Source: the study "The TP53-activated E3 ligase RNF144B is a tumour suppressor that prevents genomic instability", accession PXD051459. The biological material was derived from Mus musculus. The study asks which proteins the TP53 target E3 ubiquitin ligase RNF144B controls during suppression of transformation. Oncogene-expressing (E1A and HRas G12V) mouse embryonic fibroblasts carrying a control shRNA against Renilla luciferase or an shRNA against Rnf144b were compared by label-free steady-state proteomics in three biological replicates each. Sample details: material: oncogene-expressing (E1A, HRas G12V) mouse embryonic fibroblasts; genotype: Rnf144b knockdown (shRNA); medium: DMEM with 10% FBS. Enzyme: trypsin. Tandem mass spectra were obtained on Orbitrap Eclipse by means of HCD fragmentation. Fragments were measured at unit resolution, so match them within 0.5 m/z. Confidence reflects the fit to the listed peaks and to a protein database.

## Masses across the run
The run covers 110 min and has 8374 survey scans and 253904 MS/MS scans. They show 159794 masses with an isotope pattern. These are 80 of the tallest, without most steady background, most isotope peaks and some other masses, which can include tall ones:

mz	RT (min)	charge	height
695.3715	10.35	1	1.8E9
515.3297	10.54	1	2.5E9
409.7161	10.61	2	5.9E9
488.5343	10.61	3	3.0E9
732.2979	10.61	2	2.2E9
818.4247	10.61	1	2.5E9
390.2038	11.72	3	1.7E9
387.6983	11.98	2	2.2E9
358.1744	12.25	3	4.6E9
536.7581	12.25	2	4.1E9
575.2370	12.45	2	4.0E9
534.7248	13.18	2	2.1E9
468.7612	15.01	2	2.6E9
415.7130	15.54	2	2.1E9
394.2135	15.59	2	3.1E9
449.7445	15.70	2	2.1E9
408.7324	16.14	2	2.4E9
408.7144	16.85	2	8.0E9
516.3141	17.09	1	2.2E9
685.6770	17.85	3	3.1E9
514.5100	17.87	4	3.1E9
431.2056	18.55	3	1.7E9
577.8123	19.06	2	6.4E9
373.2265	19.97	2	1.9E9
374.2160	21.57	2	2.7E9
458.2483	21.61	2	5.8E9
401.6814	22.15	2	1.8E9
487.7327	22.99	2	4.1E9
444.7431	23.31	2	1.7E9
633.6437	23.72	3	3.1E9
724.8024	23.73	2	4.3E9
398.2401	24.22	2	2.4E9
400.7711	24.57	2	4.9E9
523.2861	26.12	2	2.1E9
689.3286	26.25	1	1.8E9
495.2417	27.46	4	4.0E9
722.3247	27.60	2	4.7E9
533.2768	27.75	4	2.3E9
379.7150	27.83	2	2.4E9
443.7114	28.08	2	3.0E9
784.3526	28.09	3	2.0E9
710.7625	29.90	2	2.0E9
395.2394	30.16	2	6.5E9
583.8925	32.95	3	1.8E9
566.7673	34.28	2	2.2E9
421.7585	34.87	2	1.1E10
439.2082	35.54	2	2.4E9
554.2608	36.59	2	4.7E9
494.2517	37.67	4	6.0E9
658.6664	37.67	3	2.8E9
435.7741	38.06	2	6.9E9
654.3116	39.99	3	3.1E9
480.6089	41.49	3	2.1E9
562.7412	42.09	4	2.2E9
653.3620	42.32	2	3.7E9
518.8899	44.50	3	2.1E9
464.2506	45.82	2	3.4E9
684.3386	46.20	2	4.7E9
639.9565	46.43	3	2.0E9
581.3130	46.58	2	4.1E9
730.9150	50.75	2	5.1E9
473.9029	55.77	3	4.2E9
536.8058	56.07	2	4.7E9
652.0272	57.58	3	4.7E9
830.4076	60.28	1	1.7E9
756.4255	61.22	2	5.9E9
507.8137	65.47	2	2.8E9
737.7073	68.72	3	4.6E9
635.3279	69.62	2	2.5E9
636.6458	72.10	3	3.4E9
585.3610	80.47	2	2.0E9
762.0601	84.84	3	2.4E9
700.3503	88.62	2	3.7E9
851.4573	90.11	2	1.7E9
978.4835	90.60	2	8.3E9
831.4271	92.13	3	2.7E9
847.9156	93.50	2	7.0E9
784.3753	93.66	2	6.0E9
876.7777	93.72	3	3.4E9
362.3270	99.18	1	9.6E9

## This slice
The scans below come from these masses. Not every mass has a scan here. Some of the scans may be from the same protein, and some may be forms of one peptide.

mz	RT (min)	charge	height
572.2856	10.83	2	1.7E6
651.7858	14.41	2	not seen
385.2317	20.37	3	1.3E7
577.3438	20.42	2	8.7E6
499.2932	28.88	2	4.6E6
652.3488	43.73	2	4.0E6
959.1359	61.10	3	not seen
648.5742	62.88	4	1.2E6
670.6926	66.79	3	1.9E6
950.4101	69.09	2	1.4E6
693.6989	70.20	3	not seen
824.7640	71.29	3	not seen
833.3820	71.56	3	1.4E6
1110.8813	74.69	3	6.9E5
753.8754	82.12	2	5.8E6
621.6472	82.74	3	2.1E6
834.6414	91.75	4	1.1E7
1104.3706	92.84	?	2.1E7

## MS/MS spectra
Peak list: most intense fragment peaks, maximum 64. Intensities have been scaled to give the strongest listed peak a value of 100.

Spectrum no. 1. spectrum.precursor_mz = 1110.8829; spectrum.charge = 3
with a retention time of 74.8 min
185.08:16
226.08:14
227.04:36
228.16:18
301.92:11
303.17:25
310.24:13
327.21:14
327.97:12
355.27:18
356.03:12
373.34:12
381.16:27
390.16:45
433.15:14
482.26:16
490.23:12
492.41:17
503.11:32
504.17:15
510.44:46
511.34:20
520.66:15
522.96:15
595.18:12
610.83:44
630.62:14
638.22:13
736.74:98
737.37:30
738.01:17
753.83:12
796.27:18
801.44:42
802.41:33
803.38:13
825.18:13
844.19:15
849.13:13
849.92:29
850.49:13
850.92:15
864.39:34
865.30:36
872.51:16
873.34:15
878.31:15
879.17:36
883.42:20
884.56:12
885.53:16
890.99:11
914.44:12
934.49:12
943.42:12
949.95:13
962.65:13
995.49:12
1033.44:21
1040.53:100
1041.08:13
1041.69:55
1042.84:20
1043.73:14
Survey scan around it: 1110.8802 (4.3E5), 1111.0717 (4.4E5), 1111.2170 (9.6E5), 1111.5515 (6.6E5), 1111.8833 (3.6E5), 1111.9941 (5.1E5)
Possible sequences:
#1 PVLAEPQEPAASVDTAGPEPSC[Carbamidomethyl]SPAAGAAVLSQR, highly likely
Fragment ions:
  303.17 y2
  390.16 y3
  503.11 y4
  801.44 y8
  872.51 y9
  1040.53 y11
  310.24 b3
  381.16 b4
  864.39 b8
  482.26 a5
  943.42 y10 or b9-H2O

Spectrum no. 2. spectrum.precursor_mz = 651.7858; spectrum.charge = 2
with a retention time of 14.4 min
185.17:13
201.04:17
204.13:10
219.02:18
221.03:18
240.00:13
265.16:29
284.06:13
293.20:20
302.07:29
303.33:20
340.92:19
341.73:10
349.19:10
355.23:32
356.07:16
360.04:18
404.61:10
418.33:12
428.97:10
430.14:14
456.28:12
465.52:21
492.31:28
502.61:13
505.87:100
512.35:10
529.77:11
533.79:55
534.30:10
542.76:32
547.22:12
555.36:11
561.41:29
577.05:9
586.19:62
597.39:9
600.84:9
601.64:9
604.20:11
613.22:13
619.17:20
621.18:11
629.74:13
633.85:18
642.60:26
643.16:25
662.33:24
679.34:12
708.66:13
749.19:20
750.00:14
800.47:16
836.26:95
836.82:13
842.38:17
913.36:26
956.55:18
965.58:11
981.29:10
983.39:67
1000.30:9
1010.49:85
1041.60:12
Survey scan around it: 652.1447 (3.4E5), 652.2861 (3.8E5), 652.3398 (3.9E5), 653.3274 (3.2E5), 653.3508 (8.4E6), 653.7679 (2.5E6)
Possible sequences:
#1 MSTFSSEDDRK, almost certain
Fragment ions:
  303.33 y2
  418.33 y3
  662.33 y5
  749.19 y6
  836.26 y7
  983.39 y8
  492.31 y8²⁺
  542.76 y9²⁺
  586.19 y10²⁺
  219.02 b2
  1000.30 b9
  533.79 y9-H2O²⁺
  201.04 b2-H2O
  302.07 b3-H2O
  642.60 p-H2O²⁺

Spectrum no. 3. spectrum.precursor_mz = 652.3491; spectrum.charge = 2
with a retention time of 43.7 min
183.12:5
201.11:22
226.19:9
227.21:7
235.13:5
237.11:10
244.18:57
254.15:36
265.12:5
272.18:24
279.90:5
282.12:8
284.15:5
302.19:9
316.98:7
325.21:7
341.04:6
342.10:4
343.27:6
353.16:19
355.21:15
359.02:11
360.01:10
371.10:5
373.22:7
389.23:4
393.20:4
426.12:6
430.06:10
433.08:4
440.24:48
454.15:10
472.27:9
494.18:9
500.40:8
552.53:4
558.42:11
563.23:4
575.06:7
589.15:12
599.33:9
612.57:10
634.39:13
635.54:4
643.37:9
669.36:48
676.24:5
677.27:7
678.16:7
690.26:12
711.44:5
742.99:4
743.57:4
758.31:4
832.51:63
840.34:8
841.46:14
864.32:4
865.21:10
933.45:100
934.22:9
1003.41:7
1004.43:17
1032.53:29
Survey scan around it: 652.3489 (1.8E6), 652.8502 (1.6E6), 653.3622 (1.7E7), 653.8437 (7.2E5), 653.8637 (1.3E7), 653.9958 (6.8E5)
Possible sequences:
#1 AVTVTYGGDPVPK, almost certain
Fragment ions:
  440.24 y4
  669.36 y7
  832.51 y8
  933.45 y9
  1032.53 y10
  272.18 b3
  371.10 b4
  472.27 b5
  864.32 b9
  226.19 y2-H2O
  325.21 y3-H2O
  558.42 y11-H2O²⁺
  254.15 b3-H2O
  353.16 b4-H2O
  244.18 y2 or a3
  643.37 p-H2O²⁺

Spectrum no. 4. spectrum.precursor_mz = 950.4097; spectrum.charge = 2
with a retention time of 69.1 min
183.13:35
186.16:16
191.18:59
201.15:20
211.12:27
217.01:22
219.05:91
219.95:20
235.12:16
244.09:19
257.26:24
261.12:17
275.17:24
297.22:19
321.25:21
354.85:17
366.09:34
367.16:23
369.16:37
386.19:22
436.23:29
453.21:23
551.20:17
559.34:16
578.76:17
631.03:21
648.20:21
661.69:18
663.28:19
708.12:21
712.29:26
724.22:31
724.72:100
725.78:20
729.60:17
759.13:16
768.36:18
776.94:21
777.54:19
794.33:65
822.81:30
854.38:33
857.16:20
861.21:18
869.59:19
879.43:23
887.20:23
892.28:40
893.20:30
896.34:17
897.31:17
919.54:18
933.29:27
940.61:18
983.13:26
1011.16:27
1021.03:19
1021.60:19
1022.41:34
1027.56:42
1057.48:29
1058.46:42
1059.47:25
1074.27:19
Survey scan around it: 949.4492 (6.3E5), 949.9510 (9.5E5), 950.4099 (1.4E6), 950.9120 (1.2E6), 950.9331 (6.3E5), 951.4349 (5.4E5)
Possible sequences:
#1 FAFSPLSEEDEEDEQK, almost certain
Fragment ions:
  275.17 y2
  648.20 y5
  892.28 y7
  724.72 y12²⁺
  219.05 b2
  366.09 b3
  453.21 b4
  663.28 b6
  879.43 b8
  386.19 y3-H2O
  201.15 b2-H2O
  191.18 a2

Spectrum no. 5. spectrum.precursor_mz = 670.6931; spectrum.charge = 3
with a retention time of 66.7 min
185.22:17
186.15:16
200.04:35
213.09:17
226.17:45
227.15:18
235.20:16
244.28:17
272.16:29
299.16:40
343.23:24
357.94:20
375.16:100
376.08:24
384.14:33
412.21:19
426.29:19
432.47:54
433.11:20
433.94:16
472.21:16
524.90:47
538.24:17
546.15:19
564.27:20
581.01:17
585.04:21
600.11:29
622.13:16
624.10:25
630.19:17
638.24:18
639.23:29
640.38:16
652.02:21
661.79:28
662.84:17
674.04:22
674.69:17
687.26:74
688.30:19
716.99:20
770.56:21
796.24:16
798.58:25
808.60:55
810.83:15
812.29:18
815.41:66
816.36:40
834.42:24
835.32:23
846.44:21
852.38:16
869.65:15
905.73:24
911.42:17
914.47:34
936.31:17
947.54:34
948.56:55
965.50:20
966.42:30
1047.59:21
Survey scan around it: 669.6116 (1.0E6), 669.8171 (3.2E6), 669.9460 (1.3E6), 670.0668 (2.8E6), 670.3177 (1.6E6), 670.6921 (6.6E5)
Possible sequences:
#1 AQVLLSEAVGQVQSQEAPR, almost certain
Fragment ions:
  272.16 y2
  343.23 y3
  472.21 y4
  687.26 y6
  815.41 y7
  914.47 y8
  200.04 b2
  299.16 b3
  412.21 b4
  911.42 b9
  834.42 b16²⁺
  600.11 y11²⁺ or y5
  688.30 y6+i
  816.36 y7+i

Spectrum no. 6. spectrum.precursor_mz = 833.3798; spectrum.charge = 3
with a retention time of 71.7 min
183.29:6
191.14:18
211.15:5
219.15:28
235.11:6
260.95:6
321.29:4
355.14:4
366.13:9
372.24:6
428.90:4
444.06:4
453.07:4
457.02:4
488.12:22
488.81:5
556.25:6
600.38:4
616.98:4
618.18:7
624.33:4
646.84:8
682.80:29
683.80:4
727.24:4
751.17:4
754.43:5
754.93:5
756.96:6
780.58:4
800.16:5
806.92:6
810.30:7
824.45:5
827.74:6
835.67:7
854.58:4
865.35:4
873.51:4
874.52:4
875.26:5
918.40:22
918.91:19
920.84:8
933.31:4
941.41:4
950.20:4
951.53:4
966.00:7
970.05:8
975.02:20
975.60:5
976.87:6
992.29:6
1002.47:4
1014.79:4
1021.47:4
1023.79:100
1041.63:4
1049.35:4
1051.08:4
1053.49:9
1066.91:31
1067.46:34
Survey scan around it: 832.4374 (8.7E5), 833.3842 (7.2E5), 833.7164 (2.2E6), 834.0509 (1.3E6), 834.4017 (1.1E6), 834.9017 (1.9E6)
Relative to scan 4, this peptide measures about 598.31 Da heavier. The peaks in common include scan 4's b2, b3 and b4. Shifted by that mass, divided by the ion's charge: that scan's y2 to 873.51 (y7 here), y12²⁺ to 1023.79 (y17²⁺ here).
Possible sequences:
#1 FAFSPLSEEDEEDEQKEPMLK, almost certain
Fragment ions:
  488.12 y4
  873.51 y7
  1002.47 y8
  810.30 y13²⁺
  918.40 y15²⁺
  975.02 y16²⁺
  1023.79 y17²⁺
  1067.46 y18²⁺
  219.15 b2
  366.13 b3
  453.07 b4
  941.41 b16²⁺
  191.14 a2

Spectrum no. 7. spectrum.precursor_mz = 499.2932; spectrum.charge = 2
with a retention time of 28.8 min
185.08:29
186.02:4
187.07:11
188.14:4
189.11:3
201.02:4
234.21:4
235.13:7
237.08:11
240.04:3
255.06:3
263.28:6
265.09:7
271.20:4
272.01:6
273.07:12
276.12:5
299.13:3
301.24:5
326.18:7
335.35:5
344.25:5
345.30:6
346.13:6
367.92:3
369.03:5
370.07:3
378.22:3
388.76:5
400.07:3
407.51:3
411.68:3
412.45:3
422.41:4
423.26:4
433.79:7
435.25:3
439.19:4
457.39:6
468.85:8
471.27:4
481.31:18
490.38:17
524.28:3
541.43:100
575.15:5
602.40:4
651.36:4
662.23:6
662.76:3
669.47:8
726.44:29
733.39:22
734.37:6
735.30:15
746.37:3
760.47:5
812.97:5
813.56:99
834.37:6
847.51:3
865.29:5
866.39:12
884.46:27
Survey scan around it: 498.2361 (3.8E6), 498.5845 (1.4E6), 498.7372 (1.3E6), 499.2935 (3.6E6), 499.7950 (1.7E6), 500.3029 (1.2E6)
Possible sequences:
#1 LASGQPVGLR, almost certain
Fragment ions:
  345.30 y3
  541.43 y5
  669.47 y6
  726.44 y7
  813.56 y8
  884.46 y9
  185.08 b2
  457.39 b5
  866.39 y9-H2O
  439.19 b5-H2O
  301.24 a4
  490.38 p-H2O²⁺

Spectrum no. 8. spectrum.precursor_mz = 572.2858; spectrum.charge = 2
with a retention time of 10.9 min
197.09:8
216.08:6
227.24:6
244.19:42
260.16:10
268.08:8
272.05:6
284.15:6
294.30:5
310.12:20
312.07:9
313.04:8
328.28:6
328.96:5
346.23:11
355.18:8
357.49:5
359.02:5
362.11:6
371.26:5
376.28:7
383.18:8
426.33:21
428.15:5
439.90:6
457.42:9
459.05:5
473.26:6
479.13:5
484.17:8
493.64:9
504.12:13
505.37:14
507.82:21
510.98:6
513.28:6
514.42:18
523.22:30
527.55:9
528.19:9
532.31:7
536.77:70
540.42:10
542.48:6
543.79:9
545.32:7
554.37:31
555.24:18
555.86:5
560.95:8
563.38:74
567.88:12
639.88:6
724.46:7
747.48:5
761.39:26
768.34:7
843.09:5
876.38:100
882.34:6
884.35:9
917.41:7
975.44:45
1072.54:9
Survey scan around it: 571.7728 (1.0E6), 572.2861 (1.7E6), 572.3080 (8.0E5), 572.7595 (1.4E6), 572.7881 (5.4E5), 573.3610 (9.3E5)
Possible sequences:
#1 APVN[Deamidated]GAEQTQK, almost certain
Fragment ions:
  376.28 y3
  504.12 y4
  761.39 y7
  876.38 y8
  975.44 y9
  1072.54 y10
  536.77 y10²⁺
  268.08 b3
  383.18 b4
  768.34 b8
  355.18 a4
  563.38 p-H2O²⁺

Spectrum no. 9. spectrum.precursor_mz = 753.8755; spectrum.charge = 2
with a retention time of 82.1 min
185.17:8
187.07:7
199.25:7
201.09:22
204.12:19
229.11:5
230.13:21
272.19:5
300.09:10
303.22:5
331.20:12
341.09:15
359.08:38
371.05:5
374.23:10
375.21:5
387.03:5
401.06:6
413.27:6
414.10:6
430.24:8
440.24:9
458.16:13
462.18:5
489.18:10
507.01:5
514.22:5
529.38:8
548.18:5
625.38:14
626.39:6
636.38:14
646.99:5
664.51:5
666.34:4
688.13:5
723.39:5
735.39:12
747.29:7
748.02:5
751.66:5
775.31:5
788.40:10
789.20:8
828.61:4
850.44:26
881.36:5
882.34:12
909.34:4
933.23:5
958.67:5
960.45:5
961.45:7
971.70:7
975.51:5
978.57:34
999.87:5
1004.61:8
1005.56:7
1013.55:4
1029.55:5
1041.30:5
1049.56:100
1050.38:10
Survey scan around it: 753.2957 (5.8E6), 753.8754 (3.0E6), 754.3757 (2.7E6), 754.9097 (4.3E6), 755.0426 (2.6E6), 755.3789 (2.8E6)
Possible sequences:
#1 SAAEVAQDVFDAVGK, almost certain
Fragment ions:
  204.12 y2
  303.22 y3
  374.23 y4
  489.18 y5
  636.38 y6
  735.39 y7
  850.44 y8
  978.57 y9
  1049.56 y10
  230.13 b3
  359.08 b4
  458.16 b5
  529.38 b6
  187.07 y2-NH3
  960.45 y9-H2O
  961.45 y9-NH3
  341.09 b4-H2O
  440.24 b5-H2O
  331.20 a4
  430.24 a5
  1050.38 y10+i

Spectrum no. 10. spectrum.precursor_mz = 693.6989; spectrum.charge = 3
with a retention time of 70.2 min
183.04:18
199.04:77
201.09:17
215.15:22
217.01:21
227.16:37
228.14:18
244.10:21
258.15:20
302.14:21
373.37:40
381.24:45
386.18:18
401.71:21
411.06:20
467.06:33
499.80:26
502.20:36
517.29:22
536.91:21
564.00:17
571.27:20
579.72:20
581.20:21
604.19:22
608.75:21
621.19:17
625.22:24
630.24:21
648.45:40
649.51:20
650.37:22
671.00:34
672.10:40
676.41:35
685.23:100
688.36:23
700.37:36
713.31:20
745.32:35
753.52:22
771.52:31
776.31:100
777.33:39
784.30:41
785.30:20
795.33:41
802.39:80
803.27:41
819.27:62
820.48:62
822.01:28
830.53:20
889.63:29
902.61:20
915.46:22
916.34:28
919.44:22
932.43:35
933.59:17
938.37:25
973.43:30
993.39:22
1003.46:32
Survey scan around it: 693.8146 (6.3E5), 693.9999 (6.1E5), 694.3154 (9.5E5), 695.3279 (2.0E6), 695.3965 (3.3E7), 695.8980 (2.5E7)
Possible sequences:
#1 LPC[Carbamidomethyl]QTLAPGPELGPSTAELK, highly likely
Fragment ions:
  745.32 y7
  373.37 y7²⁺
  802.39 y8
  401.71 y8²⁺
  915.46 y9
  571.27 y11²⁺
  713.31 b6
  784.30 b7
  938.37 b9
  183.04 a2
  630.24 y6-H2O or b12-H2O²⁺
  648.45 y6 or y13²⁺
  785.30 b7+i
  803.27 y8+i

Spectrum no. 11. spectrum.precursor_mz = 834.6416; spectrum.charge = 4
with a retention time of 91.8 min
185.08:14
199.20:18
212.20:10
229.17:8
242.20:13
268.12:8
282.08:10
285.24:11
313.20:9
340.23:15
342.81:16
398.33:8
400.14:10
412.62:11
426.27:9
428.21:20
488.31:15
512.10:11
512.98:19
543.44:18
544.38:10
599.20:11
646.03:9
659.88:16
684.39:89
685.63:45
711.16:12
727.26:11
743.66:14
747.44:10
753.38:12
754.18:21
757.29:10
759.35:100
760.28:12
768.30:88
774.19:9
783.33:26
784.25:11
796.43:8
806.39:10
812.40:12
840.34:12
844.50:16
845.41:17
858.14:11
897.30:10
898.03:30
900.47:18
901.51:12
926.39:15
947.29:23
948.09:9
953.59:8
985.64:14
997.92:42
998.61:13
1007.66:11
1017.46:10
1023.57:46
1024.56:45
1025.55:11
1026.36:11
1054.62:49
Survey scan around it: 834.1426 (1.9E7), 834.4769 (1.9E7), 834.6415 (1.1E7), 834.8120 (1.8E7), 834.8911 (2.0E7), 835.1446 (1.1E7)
Possible sequences:
#1 ALGALVDNC[Carbamidomethyl]APGLC[Carbamidomethyl]PDWEAWDPNQPVQNAR at M+1, highly likely
Fragment ions:
  488.31 y4
  684.39 y6
  342.81 y6²⁺
  812.40 y7
  926.39 y8
  1023.57 y9
  185.08 b2
  242.20 b3
  313.20 b4
  426.27 b5
  229.17 y2-NH3
  398.33 a5

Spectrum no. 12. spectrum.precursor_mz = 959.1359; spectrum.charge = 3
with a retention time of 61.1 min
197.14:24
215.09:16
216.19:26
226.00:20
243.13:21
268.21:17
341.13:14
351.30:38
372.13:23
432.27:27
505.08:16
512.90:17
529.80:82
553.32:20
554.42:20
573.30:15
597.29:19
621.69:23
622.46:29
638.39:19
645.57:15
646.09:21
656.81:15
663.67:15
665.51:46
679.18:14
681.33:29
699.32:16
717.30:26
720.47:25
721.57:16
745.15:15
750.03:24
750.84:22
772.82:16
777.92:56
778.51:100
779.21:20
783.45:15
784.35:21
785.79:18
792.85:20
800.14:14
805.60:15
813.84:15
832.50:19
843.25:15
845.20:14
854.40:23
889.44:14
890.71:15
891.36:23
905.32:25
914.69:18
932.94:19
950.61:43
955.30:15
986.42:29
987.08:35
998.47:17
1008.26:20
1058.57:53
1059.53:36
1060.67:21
Possible sequences:
#1 ASSYQQGGGATANPVATAPSPQLSSEIER at M+1, about even
Fragment ions:
  720.47 y6
  1058.57 y9
  529.80 y9²⁺
  665.51 b6
  646.09 b14²⁺
  1059.53 y9+i

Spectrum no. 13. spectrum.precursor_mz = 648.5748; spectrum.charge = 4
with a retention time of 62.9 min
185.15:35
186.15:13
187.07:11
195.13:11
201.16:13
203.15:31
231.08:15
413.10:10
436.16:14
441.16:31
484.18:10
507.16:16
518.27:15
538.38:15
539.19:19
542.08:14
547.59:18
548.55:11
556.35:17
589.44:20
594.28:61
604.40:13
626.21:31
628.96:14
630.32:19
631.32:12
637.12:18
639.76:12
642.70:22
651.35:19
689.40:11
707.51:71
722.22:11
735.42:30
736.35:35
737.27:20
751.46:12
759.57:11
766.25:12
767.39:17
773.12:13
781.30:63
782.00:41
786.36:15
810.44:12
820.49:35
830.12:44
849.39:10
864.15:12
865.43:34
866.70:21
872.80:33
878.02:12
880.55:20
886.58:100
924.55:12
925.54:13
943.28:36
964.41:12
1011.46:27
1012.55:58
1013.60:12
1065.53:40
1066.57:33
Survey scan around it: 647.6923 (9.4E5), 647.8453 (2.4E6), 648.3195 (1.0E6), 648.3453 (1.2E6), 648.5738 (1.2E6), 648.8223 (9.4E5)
Possible sequences:
#1 GHAGSINEVAFHPDEPIILSASSDK, almost certain
Fragment ions:
  436.16 y4
  507.16 y5
  594.28 y6
  707.51 y7
  820.49 y8
  864.15 y16²⁺
  195.13 b2
  766.25 b8
  865.43 b9
  781.30 b15²⁺
  830.12 b16²⁺
  886.58 b17²⁺
  943.28 b18²⁺
  689.40 y7-H2O
  1065.53 b11-H2O
  1066.57 b11-H2O+i

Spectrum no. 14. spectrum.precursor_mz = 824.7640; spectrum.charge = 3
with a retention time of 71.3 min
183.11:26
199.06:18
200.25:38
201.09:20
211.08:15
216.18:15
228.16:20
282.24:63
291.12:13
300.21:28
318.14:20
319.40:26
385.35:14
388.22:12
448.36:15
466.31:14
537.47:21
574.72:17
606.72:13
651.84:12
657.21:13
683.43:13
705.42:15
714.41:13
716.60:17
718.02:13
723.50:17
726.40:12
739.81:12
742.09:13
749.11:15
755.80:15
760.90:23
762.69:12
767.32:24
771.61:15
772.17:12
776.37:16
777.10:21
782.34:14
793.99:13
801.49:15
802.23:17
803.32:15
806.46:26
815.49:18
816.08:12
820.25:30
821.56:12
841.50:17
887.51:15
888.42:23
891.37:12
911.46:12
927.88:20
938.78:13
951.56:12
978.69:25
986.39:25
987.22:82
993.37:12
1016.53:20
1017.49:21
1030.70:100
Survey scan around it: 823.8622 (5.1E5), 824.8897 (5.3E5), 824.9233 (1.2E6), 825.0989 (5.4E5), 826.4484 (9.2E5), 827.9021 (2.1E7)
Possible sequences:
#1 VTVISPGYIHTNLSVN[Deamidated]AVTADGSR, highly likely
Fragment ions:
  705.42 y7
  776.37 y8
  891.37 y9
  772.17 y15²⁺
  938.78 y18²⁺
  987.22 y19²⁺
  1030.70 y20²⁺
  300.21 b3
  742.09 b14²⁺
  183.11 b2-H2O
  282.24 b3-H2O

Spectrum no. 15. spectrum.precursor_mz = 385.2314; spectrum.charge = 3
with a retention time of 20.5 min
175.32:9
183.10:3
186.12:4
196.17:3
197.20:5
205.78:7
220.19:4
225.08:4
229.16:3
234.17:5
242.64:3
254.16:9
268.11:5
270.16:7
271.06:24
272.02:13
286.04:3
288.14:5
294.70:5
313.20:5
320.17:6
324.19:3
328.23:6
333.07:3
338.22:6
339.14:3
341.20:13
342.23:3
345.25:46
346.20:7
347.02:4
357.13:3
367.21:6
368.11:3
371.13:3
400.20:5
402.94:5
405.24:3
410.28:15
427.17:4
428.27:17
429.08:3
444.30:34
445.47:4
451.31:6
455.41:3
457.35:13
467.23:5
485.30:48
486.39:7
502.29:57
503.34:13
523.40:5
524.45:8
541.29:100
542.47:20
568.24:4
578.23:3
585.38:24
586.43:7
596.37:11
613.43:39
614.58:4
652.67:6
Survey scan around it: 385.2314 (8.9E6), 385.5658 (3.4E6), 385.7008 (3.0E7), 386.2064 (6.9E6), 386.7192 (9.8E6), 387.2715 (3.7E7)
Relative to scan 7, this peptide measures about 156.10 Da heavier. Shared peaks include that scan's y3 and y5. Moved by the same mass: scan 7's b2 to 341.20 (b3 here), b5 to 613.43 (b6 here).
Possible sequences:
#1 RLASGQPVGLR, almost certain
Fragment ions:
  288.14 y2
  345.25 y3
  444.30 y4
  541.29 y5
  341.20 b3
  428.27 b4
  485.30 b5
  613.43 b6
  410.28 b4-H2O
  596.37 b6-NH3
  313.20 a3
  429.08 b4+i
  445.47 y4+i
  486.39 b5+i
  542.47 y5+i
  614.58 b6+i

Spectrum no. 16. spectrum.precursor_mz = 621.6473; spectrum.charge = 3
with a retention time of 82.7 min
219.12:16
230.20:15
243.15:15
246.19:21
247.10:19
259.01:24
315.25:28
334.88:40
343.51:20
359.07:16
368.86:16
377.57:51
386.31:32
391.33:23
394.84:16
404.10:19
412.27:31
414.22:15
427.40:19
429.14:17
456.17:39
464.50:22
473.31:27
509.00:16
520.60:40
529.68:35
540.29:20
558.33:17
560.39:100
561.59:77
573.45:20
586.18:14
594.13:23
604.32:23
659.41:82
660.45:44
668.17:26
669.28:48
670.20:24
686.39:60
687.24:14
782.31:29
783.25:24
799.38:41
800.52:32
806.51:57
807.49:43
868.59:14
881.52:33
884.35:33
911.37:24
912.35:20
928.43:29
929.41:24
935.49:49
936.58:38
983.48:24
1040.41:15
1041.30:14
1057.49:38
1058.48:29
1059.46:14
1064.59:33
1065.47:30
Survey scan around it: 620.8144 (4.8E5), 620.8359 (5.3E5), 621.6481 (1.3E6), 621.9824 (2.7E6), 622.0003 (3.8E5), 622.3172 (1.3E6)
Possible sequences:
#1 QYHQEIEEFVSNLVK, almost certain
Fragment ions:
  246.19 y2
  473.31 y4
  560.39 y5
  659.41 y6
  806.51 y7
  404.10 y7²⁺
  935.49 y8
  1064.59 y9
  429.14 b3
  686.39 b5
  799.38 b6
  928.43 b7
  1057.49 b8
  529.68 b8²⁺
  540.29 b4-NH3
  669.28 b5-NH3
  660.45 y6+i
  670.20 b5-NH3+i
  687.24 b5+i
  936.58 y8+i
  1058.48 b8+i

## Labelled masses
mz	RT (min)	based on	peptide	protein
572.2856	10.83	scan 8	APVN[Deamidated]GAEQTQK	Tjp1
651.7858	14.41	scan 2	MSTFSSEDDRK	Polk
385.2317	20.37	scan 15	RLASGQPVGLR	Qars1
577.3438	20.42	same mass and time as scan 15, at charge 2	RLASGQPVGLR	Qars1
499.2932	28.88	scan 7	LASGQPVGLR	Qars1
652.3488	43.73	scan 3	AVTVTYGGDPVPK	Flnc
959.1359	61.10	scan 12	ASSYQQGGGATANPVATAPSPQLSSEIER at M+1 (uncertain)	Cbl, if the peptide is right
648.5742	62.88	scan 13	GHAGSINEVAFHPDEPIILSASSDK	Snrnp40
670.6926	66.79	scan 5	AQVLLSEAVGQVQSQEAPR	Espl1
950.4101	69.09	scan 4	FAFSPLSEEDEEDEQK	Tmem87a
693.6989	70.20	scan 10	LPC[Carbamidomethyl]QTLAPGPELGPSTAELK	Limd1
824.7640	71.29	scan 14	VTVISPGYIHTNLSVN[Deamidated]AVTADGSR	Dhrs7b
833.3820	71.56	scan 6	FAFSPLSEEDEEDEQKEPMLK	Tmem87a
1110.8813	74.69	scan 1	PVLAEPQEPAASVDTAGPEPSC[Carbamidomethyl]SPAAGAAVLSQR	Zcchc8
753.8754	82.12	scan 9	SAAEVAQDVFDAVGK	Dhrs7b
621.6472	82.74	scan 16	QYHQEIEEFVSNLVK	Zcchc8
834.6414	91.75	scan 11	ALGALVDNC[Carbamidomethyl]APGLC[Carbamidomethyl]PDWEAWDPNQPVQNAR at M+1	Flnc
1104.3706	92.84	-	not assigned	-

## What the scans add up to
- Scans 1 and 16: 2 peptides of Zinc finger CCHC domain-containing protein 8 (Zcchc8, Q9CYA6). These scans cover residues 110-124 and 579-612 of its 709 residues.
- Scans 3 and 11: 2 peptides of Filamin-C (Flnc, Q8VHX6). These scans cover residues 191-220 and 942-954 of its 2726 residues.
- Scans 4 and 6: 2 peptides of Transmembrane protein 87A (Tmem87a, Q8BXN9). These scans cover residues 469-489 of its 555 residues.
- Scans 7 and 15: 2 peptides of Glutamine--tRNA ligase (Qars1, Q8BML9). These scans cover residues 629-639 of its 775 residues.
- Scans 9 and 14: 2 peptides of Dehydrogenase/reductase SDR family member 7B (Dhrs7b, Q99J47). These scans cover residues 230-253 and 266-280 of its 323 residues.